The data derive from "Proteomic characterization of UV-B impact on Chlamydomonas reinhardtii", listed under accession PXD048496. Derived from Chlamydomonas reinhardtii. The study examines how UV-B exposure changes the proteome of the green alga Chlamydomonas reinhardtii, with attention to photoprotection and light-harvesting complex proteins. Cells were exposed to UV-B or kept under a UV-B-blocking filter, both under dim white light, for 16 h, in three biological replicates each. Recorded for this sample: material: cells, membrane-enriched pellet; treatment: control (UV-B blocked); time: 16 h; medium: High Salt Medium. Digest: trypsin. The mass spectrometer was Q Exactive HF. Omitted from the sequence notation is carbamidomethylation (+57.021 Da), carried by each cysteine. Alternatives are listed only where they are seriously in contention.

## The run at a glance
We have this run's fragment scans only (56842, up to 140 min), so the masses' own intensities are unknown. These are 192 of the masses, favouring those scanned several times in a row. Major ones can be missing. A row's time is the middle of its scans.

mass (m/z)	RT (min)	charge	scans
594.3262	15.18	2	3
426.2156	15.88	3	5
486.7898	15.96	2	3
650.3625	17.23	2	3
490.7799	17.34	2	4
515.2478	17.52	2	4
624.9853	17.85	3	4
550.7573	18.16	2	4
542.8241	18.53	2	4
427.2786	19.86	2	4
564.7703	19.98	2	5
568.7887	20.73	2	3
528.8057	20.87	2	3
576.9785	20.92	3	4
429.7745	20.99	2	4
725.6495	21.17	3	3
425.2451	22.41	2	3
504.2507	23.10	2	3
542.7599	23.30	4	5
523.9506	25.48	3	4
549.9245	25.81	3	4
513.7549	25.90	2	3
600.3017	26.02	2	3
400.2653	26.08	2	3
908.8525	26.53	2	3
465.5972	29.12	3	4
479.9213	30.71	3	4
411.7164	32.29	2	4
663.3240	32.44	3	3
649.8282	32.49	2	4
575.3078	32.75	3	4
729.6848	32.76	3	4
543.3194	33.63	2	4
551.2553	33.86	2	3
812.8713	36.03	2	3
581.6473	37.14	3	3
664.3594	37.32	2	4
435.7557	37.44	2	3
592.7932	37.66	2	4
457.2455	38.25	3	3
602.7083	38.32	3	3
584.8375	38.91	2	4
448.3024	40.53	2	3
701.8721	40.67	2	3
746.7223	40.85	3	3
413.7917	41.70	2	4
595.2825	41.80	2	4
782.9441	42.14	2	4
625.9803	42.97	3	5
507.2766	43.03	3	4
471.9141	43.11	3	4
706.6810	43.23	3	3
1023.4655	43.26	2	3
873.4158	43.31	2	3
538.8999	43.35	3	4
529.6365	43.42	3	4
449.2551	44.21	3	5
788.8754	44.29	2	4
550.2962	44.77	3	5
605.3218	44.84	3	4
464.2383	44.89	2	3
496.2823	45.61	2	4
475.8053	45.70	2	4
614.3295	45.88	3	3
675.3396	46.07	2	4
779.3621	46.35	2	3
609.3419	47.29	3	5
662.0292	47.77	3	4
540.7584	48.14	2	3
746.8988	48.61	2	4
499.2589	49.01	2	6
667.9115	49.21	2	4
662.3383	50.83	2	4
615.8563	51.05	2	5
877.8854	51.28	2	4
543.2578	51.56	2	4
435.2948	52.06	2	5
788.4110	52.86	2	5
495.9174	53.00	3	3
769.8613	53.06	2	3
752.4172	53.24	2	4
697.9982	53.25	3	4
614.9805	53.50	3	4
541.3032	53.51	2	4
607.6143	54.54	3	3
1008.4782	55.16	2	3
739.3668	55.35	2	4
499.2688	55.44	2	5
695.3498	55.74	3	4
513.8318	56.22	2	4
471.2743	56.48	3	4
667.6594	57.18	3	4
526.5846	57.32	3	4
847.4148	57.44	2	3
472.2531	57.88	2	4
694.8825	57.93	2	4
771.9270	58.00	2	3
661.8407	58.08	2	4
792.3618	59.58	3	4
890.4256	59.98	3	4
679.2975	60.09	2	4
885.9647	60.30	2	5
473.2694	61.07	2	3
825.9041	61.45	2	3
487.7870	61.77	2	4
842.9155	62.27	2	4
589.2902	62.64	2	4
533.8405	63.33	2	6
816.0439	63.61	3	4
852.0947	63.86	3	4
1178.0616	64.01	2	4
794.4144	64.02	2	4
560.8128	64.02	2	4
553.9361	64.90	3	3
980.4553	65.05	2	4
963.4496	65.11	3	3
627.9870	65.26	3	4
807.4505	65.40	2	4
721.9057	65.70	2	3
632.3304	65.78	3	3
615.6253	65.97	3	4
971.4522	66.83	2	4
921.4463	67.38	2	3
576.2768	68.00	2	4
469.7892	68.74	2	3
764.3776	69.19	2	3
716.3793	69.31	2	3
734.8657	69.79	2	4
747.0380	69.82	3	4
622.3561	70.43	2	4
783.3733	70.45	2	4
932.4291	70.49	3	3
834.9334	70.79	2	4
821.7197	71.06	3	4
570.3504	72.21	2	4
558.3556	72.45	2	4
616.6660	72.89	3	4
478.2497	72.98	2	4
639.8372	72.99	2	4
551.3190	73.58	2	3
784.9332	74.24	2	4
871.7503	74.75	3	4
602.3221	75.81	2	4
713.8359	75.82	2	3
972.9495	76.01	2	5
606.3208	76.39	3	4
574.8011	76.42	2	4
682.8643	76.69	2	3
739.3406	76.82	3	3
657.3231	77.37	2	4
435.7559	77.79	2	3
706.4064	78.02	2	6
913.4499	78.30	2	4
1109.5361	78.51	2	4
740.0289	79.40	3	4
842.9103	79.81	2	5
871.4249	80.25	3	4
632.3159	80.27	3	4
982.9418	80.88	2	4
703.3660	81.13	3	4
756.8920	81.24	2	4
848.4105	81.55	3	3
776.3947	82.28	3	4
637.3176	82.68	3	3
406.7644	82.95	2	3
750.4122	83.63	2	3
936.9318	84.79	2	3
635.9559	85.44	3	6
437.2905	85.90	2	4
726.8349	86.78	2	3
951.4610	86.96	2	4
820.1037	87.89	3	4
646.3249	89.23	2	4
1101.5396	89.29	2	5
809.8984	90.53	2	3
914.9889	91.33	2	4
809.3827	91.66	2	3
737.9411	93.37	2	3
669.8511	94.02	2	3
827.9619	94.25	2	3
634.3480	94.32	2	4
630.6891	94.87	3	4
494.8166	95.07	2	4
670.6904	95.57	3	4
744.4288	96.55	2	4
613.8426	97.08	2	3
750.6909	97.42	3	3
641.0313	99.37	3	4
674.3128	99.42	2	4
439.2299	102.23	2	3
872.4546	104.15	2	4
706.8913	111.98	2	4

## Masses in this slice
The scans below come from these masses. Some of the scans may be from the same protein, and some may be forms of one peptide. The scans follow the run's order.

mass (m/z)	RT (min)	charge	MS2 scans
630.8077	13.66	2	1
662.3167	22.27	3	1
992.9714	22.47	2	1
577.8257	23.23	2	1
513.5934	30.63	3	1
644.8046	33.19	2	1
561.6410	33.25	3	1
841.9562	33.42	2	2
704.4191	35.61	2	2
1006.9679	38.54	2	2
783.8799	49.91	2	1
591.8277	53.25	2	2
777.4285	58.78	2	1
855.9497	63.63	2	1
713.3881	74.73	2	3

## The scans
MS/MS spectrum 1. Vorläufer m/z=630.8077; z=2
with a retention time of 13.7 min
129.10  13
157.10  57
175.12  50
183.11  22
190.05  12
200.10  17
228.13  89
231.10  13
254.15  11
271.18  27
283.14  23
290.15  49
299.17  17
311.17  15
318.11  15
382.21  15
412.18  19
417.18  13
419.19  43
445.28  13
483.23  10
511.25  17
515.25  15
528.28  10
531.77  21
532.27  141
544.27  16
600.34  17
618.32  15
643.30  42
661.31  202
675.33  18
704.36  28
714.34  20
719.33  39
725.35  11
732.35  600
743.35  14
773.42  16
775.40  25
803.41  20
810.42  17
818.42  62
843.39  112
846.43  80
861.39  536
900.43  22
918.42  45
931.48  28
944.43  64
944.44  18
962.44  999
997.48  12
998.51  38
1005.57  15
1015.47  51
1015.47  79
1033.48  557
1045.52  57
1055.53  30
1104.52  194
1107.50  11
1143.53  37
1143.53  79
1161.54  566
Peak annotations: y1 +R = 175.12; y2 +D = 290.15; y3 +E = 419.19; y4 +L = 532.27; y5 +E = 661.31; y6 +A = 732.35; y7 +E = 861.39; y8 +T = 962.44; y9 +A = 1033.48; y10 +A = 1104.52; y11 +G = 1161.54; b2 +VG = 157.10; b3 +A = 228.13; b4 +A = 299.17; y4-NH3 = 515.25; y5-H2O = 643.30; y6-H2O = 714.34; y7-H2O = 843.39; y8-H2O = 944.44; y9-H2O = 1015.47; y11-H2O = 1143.53; b5-H2O = 382.21; b6-H2O = 511.25; a2 = 129.10; a4 = 271.18; internal GAA = 200.10; internal TE = 231.10
Top hit: VGAATEAELEDR [near certain, 99%]
Source protein: RuBisCO large subunit-binding protein subunit alpha, chloroplastic (Q42694)

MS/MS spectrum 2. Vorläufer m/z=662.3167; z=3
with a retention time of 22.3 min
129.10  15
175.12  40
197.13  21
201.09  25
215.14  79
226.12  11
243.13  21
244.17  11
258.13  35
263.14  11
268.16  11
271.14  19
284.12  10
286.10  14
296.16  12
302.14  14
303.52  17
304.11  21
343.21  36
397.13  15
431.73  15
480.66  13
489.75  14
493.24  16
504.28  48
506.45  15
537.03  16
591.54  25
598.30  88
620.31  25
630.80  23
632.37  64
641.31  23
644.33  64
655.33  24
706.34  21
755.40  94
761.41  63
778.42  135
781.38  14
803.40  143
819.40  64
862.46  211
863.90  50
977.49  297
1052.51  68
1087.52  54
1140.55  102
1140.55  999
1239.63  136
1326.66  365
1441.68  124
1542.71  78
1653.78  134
Peak annotations: y1 +R = 175.12; y4 +LSE = 504.28; y5 +K = 632.37; y6 +E = 761.41; y7 +T = 862.46; y7^2 = 431.73; y8 +D = 977.49; y9 +Y = 1140.55; y10 +V = 1239.63; y10^2 = 620.31; y11 +S = 1326.66; y12 +D = 1441.68; y13 +T = 1542.71; b2 +EL = 243.13; y14-H2O = 1653.78; b3-H2O = 296.16; a2 = 215.14; internal AE = 201.09; internal VY = 263.14; internal AET-H2O = 284.12; internal TDS-H2O = 286.10; internal AET = 302.14; internal TDS = 304.11
Top hit: ELAETDSVYDTEKLSER [near certain, 99%]
Source protein: RuBisCO large subunit-binding protein subunit alpha, chloroplastic (Q42694)

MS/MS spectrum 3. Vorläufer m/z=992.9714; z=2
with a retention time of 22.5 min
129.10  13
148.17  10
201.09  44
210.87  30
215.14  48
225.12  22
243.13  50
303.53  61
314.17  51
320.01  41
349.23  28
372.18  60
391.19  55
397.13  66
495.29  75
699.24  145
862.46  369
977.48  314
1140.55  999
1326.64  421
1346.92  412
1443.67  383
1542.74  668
The same neutral mass as scan 2, at another charge and at about the same time. The peaks in common include that scan's b2, y7, y8, y9 and y11.
Peak annotations: y3 +SER = 391.19; y7 = 862.46; y8 +D = 977.48; y9 +Y = 1140.55; y11 +SV = 1326.64; b2 +EL = 243.13; b3 +A = 314.17; b2-H2O = 225.12; a2 = 215.14; internal AE = 201.09
Top hit: ELAETDSVYDTEKLSER [near certain, 99%]
Source protein: RuBisCO large subunit-binding protein subunit alpha, chloroplastic (Q42694)

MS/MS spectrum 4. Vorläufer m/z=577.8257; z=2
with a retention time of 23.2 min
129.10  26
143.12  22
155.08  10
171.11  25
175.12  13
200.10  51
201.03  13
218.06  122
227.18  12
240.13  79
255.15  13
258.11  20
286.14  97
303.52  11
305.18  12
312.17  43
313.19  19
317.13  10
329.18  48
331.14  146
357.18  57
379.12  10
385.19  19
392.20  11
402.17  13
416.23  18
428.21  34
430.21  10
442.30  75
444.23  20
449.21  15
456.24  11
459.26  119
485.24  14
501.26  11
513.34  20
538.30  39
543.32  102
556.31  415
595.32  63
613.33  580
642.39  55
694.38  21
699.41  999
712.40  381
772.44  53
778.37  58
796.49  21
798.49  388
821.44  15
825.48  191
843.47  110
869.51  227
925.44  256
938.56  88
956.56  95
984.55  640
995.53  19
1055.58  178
Peak annotations: y1 +R = 175.12; y5 = 543.32; y6 +V = 642.39; y7 +G = 699.41; y8 +V = 798.49; y9 +A = 869.51; y10 +D = 984.55; y11 +A = 1055.58; b2 +VA = 171.11; b3 +D = 286.14; b4 +A = 357.18; y2-NH3 = 255.15; y3-NH3 = 312.17; y6-NH3^2 = 313.19; a2 = 143.12; internal GP = 155.08; internal ADA = 258.11
Top hit: VADAVGVTLGPR [very likely, 90%]
Source protein: RuBisCO large subunit-binding protein subunit alpha, chloroplastic (Q42694)
Probably mixed in: GCLLVGPPGTGK (2+, m/z 578.31): b2 = 218.06; y3 = 305.18; b3 = 331.14; b4 = 444.23; y5 = 459.26; y6 = 556.31; y7 = 613.33; y8 = 712.40; y9 = 825.48; y10 = 938.56

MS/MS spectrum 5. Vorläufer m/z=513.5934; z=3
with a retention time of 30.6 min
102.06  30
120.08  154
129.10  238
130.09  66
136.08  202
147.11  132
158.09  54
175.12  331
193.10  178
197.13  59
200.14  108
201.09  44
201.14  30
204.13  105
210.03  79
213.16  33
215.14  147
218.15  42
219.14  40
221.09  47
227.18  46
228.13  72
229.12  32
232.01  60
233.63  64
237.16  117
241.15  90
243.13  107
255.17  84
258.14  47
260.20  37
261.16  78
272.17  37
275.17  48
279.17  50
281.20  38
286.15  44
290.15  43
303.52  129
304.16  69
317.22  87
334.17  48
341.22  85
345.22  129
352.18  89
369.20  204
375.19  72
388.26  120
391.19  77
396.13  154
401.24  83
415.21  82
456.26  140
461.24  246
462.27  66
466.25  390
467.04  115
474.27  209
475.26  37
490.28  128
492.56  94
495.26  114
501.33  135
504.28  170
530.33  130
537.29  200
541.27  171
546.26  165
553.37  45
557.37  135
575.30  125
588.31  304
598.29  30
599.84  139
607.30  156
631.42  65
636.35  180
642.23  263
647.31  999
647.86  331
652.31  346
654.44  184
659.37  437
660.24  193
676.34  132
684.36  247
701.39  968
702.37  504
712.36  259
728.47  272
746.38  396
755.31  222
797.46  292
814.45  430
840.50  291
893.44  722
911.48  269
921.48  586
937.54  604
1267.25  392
Peak annotations: y1 +R = 175.12; y2 +E = 304.16; y4 +NQ = 546.26; y5 +T = 647.31; y6 +V = 746.38; y7 +F = 893.44; b2 +GY = 221.09; b3 +I = 334.17; y1-NH3 = 158.09; y2-H2O = 286.15; a2 = 193.10; immonium E = 102.06; immonium F = 120.08; immonium Y = 136.08
Top hit: GYISPQFVTNQER [near certain, 99%]
Source protein: RuBisCO large subunit-binding protein subunit alpha, chloroplastic (Q42694)

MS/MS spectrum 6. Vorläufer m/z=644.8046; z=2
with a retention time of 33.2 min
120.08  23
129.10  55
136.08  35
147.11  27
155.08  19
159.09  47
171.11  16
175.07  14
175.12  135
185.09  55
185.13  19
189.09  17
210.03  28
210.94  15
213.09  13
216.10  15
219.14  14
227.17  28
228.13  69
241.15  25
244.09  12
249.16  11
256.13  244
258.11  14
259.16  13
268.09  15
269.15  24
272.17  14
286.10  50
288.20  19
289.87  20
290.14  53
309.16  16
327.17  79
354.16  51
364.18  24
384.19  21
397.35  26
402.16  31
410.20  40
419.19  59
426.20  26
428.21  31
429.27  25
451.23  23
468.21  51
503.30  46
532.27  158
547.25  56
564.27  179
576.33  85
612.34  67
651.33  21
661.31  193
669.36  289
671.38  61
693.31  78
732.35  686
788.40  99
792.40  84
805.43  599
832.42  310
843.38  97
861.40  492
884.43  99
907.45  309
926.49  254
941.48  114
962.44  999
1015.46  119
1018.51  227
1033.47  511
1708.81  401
Relative to scan 1, the neutral mass is about 27.99 Da heavier. Recurring here: scan 1's y2, y3, y4, y5, y6, y7, y8 and y9. Moved by the same mass: that scan's b2 to 185.09, b3 to 256.13, b4 to 327.17.
Peak annotations: y1 +R = 175.12; y2 +D = 290.14; y3 +E = 419.19; y4 +L = 532.27; y5 +E = 661.31; y6 +A = 732.35; y7 +E = 861.40; y8 +T = 962.44; y9 +A = 1033.47; b2 +[Formyl]-VG = 185.09; b3 +A = 256.13; b4 +A = 327.17; b5 +T = 428.21; y3-NH3 = 402.16; y7-H2O = 843.38; y9-H2O = 1015.46; b4-H2O = 309.16; b5-H2O = 410.20; a3 = 228.13
Top hit: [Formyl]-VGAATEAELEDR [very likely, 85%]
Source protein: RuBisCO large subunit-binding protein subunit alpha, chloroplastic (Q42694)

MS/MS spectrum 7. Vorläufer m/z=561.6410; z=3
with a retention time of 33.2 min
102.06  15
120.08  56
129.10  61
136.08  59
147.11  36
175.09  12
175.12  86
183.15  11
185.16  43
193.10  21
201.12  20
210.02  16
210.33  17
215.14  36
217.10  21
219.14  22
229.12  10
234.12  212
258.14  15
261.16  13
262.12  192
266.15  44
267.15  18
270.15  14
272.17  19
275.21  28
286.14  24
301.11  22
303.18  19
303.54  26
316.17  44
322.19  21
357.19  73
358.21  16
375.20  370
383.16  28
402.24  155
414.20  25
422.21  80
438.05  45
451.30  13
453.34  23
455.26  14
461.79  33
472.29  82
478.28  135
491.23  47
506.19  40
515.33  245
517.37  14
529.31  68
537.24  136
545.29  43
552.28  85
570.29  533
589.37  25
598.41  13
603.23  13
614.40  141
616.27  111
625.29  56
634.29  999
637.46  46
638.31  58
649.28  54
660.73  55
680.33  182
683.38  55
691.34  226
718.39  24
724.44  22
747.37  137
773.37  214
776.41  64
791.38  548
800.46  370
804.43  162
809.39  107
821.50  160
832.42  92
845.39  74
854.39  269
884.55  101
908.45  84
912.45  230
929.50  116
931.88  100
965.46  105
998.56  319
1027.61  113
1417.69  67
Peak annotations: y1 +R = 175.12; y2 +Q = 303.18; y3 +V = 402.24; y4 +I = 515.33; y5 +V = 614.40; y7 +GE = 800.46; y8 +E = 929.50; y15-H2O^2 = 776.41; immonium E = 102.06
Top hit: LIADNAGVEGEVIVQR [very likely, 90%]
Source protein: RuBisCO large subunit-binding protein subunit alpha, chloroplastic (Q42694)

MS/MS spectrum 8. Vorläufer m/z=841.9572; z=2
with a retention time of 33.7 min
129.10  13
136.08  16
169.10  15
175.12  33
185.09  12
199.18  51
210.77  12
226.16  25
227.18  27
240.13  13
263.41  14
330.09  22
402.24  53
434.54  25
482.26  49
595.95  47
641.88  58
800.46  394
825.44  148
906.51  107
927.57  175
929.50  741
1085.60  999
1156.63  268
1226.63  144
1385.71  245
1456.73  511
The same neutral mass as scan 7, at another charge and at about the same time. Shared peaks include scan 7's y1, y3, y7 and y8.
Peak annotations: y1 +R = 175.12; y3 +VQ = 402.24; y7 = 800.46; y8 +E = 929.50; y10 +GV = 1085.60; y11 +A = 1156.63; y13 +DN = 1385.71; y14 +A = 1456.73; b2 +LI = 227.18; a2 = 199.18
Top hit: LIADNAGVEGEVIVQR [near certain, 99%]
Source protein: RuBisCO large subunit-binding protein subunit alpha, chloroplastic (Q42694)

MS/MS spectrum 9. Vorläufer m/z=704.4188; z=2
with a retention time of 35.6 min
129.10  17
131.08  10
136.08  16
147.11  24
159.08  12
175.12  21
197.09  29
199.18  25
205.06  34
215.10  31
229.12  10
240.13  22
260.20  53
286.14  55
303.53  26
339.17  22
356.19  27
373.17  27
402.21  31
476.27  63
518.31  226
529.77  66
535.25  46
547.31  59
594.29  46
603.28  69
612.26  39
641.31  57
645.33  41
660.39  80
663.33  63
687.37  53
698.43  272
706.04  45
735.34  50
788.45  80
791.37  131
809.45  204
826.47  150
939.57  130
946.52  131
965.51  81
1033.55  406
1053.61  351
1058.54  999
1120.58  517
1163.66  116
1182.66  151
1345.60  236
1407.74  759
Peak annotations: y1 +K = 147.11; y2 +I = 260.20; y7 = 698.43; y8 +Q = 826.47; y9 +L = 939.57; y10 +N = 1053.61; y1-H2O = 129.10; y8-NH3 = 809.45; a2 = 199.18
Top hit: ILQNLQGGPNIIK [near certain, 99%]
Source protein: non-specific serine/threonine protein kinase (CHLRE_16g665600v5, A8JF80)

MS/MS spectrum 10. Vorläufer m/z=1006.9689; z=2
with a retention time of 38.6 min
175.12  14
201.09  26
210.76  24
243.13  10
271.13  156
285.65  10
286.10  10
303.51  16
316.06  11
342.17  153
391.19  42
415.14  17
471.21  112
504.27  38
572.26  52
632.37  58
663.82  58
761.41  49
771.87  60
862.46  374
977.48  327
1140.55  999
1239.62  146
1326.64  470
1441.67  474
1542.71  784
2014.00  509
Compared with scan 2, the neutral mass is about 27.99 Da heavier. Shared peaks include that scan's y6, y7, y8, y9, y10, y11, y12 and y13. Moved by the same mass: scan 2's b2 to 271.13.
Peak annotations: y1 +R = 175.12; y3 +SE = 391.19; y4 +L = 504.27; y5 +K = 632.37; y6 +E = 761.41; y7 +T = 862.46; y8 +D = 977.48; y9 +Y = 1140.55; y10 +V = 1239.62; y11 +S = 1326.64; y11^2 = 663.82; y12 +D = 1441.67; y13 +T = 1542.71; y13^2 = 771.87; b2 +[Formyl]-EL = 271.13; b3 +A = 342.17; b4 +E = 471.21; b5 +T = 572.26; a2 = 243.13; internal AE = 201.09
Top hit: [Formyl]-ELAETDSVYDTEKLSER [very likely, 85%]
Source protein: RuBisCO large subunit-binding protein subunit alpha, chloroplastic (Q42694)

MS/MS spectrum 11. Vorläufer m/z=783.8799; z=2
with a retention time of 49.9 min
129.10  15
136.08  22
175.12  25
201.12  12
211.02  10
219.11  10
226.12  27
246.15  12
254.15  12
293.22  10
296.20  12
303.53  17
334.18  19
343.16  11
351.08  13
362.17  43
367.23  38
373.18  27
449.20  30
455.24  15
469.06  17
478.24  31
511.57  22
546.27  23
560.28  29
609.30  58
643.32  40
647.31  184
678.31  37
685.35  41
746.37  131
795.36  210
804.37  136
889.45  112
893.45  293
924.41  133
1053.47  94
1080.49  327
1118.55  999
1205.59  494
Compared with scan 5, the neutral mass is about 27.99 Da heavier. The peaks in common include scan 5's y1, y5, y6 and y7. Shifted by that mass: that scan's b3 to 362.17.
Peak annotations: y1 +R = 175.12; y5 = 647.31; y6 +V = 746.37; y7 +F = 893.45; y9 +PQ = 1118.55; y10 +S = 1205.59; b3 +[Formyl]-GYI = 362.17; b4 +S = 449.20; a3 = 334.18; internal IS = 201.12; internal PQ = 226.12; internal PQF = 373.18; immonium Y = 136.08
Top hit: [Formyl]-GYISPQFVTNQER [very likely, 85%]
Source protein: RuBisCO large subunit-binding protein subunit alpha, chloroplastic (Q42694)

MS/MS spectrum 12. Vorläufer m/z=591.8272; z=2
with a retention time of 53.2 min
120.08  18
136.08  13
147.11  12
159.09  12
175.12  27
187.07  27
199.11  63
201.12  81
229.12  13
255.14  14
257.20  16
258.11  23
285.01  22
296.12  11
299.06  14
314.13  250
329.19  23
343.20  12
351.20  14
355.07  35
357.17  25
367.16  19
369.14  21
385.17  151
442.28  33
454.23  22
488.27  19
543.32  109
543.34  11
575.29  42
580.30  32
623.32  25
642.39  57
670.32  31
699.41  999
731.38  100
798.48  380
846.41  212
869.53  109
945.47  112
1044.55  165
Compared with scan 4, the neutral mass is about 28.00 Da heavier. Recurring here: that scan's y1, y5, y6, y7, y8 and y9. Moved by the same mass: that scan's b3 to 314.13, b4 to 385.17.
Peak annotations: y1 +R = 175.12; y3 +GP = 329.19; y4 +L = 442.28; y5 +T = 543.32; y6 +V = 642.39; y7 +G = 699.41; y8 +V = 798.48; y9 +A = 869.53; b2 +[Formyl]-VA = 199.11; b3 +D = 314.13; b4 +A = 385.17; y2-NH3 = 255.14; b3-H2O = 296.12; b4-H2O = 367.16; a4 = 357.17; internal AD = 187.07; internal VT = 201.12; internal ADA = 258.11
Top hit: [Formyl]-VADAVGVTLGPR [very likely, 85%]
Source protein: RuBisCO large subunit-binding protein subunit alpha, chloroplastic (Q42694)

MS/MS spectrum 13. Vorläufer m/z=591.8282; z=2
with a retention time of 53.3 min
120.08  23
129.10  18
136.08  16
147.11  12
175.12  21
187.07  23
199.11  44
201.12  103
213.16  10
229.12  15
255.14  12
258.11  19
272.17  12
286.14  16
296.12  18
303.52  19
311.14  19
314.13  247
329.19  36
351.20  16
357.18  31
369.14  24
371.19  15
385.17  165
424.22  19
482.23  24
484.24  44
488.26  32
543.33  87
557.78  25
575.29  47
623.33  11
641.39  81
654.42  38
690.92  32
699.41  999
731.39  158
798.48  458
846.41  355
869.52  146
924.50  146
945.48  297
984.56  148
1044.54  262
Same precursor as scan 12 and at about the same time. The peaks in common include that scan's b3, b4, y1, y3, y5, y7, y8 and y9.
Peak annotations: y1 +R = 175.12; y2 +P = 272.17; y3 +G = 329.19; y5 +TL = 543.33; y7 +GV = 699.41; y8 +V = 798.48; y9 +A = 869.52; y10 +D = 984.56; b2 +[Formyl]-VA = 199.11; b3 +D = 314.13; b4 +A = 385.17; b5 +V = 484.24; y2-NH3 = 255.14; b3-H2O = 296.12; a3 = 286.14; a4 = 357.18; internal AD = 187.07; internal VT = 201.12; internal ADA = 258.11
Top hit: [Formyl]-VADAVGVTLGPR [very likely, 85%]
Source protein: RuBisCO large subunit-binding protein subunit alpha, chloroplastic (Q42694)

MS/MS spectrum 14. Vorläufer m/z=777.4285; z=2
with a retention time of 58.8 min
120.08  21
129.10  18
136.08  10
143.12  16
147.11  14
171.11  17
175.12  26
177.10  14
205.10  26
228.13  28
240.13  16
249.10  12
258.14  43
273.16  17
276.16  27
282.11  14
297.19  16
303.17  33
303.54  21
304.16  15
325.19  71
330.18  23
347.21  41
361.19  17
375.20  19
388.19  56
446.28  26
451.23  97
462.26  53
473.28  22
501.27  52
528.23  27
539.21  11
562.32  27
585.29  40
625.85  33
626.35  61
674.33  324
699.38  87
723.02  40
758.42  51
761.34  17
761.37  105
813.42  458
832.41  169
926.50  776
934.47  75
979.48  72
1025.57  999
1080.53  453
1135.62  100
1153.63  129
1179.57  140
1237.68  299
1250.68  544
Peak annotations: y1 +R = 175.12; y4 +SIA = 446.28; y7 +D[Dehydrated]GV = 699.38; y8 +N = 813.42; y9 +I = 926.50; y10 +V = 1025.57; y11 +Q = 1153.63; y12 +P = 1250.68; y12^2 = 625.85; b2 +FG = 205.10; b3 +V = 304.16; y11-H2O = 1135.62; b9-H2O = 934.47; a2 = 177.10; internal QV = 228.13; internal VPQ = 325.19; immonium F = 120.08
Top hit: FGVPQVIND[Dehydrated]GVSIAR [very likely, 85%]
Source protein: a variant or close relative of RuBisCO large subunit-binding protein subunit alpha, chloroplastic (Q42694)

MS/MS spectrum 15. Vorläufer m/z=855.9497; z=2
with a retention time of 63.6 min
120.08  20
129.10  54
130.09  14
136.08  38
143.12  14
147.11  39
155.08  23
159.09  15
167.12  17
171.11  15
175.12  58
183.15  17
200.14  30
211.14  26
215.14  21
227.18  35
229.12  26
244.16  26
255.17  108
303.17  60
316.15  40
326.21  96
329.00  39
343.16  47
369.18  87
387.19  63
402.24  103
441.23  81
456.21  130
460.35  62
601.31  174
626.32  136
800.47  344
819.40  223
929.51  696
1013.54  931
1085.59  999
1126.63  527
Against scan 7, this peptide measures about 27.98 Da heavier. The peaks in common include that scan's y1, y2, y3, y7 and y8.
Peak annotations: y1 +R = 175.12; y2 +Q = 303.17; y3 +V = 402.24; y7 = 800.47; y8 +E = 929.51; y10 +GV = 1085.59; b2 +[Formyl]-LI = 255.17; b3 +A = 326.21; b4 +D = 441.23; b6 +NA = 626.32; a2 = 227.18; internal VE = 229.12; internal GVEG = 343.16
Top hit: [Formyl]-LIADNAGVEGEVIVQR [very likely, 90%]
Source protein: RuBisCO large subunit-binding protein subunit alpha, chloroplastic (Q42694)

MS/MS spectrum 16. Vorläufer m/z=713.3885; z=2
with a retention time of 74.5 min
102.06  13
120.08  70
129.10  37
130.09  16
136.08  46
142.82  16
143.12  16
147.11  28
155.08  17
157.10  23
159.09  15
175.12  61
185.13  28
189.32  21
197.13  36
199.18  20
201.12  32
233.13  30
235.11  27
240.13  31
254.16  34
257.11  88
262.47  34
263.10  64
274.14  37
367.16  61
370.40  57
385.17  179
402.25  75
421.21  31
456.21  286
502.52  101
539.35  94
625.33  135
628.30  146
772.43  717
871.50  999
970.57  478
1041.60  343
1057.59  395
Peak annotations: y1 +R = 175.12; y4 +GVA = 402.25; y7 +EQL = 772.43; y8 +V = 871.50; y9 +V = 970.57; y10 +A = 1041.60; b2 +[Formyl]-VE = 257.11; b3 +Q = 385.17; b4 +A = 456.21; b3-H2O = 367.16; internal GV-CO = 129.10; internal GV = 157.10; immonium E = 102.06
Top hit: [Formyl]-VEQAVVEQLGVAR [very likely, 85%]
Source protein: RuBisCO large subunit-binding protein subunit alpha, chloroplastic (Q42694)

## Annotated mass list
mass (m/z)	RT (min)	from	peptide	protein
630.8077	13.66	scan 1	VGAATEAELEDR	RuBisCO large subunit-binding protein subunit alpha, chloroplastic (Q42694)
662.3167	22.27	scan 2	ELAETDSVYDTEKLSER	RuBisCO large subunit-binding protein subunit alpha, chloroplastic (Q42694)
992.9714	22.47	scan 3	ELAETDSVYDTEKLSER	RuBisCO large subunit-binding protein subunit alpha, chloroplastic (Q42694)
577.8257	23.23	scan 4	VADAVGVTLGPR	RuBisCO large subunit-binding protein subunit alpha, chloroplastic (Q42694)
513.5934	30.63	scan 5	GYISPQFVTNQER	RuBisCO large subunit-binding protein subunit alpha, chloroplastic (Q42694)
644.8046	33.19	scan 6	[Formyl]-VGAATEAELEDR	RuBisCO large subunit-binding protein subunit alpha, chloroplastic (Q42694)
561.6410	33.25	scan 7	LIADNAGVEGEVIVQR	RuBisCO large subunit-binding protein subunit alpha, chloroplastic (Q42694)
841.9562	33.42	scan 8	LIADNAGVEGEVIVQR	RuBisCO large subunit-binding protein subunit alpha, chloroplastic (Q42694)
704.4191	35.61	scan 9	ILQNLQGGPNIIK	non-specific serine/threonine protein kinase (A8JF80)
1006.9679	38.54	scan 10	[Formyl]-ELAETDSVYDTEKLSER	RuBisCO large subunit-binding protein subunit alpha, chloroplastic (Q42694)
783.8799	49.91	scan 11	[Formyl]-GYISPQFVTNQER	RuBisCO large subunit-binding protein subunit alpha, chloroplastic (Q42694)
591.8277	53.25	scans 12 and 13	[Formyl]-VADAVGVTLGPR	RuBisCO large subunit-binding protein subunit alpha, chloroplastic (Q42694)
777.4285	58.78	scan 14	FGVPQVIND[Dehydrated]GVSIAR	a variant or close relative of RuBisCO large subunit-binding protein subunit alpha, chloroplastic (Q42694)
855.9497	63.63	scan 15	[Formyl]-LIADNAGVEGEVIVQR	RuBisCO large subunit-binding protein subunit alpha, chloroplastic (Q42694)
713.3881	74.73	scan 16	[Formyl]-VEQAVVEQLGVAR	RuBisCO large subunit-binding protein subunit alpha, chloroplastic (Q42694)

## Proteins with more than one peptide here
- Scans 1, 2, 3, 4, 5, 6, 7, 8, 10, 11, 12, 13, 14, 15 and 16: 7 peptides of RuBisCO large subunit-binding protein subunit alpha, chloroplastic (Q42694) or of its close relatives.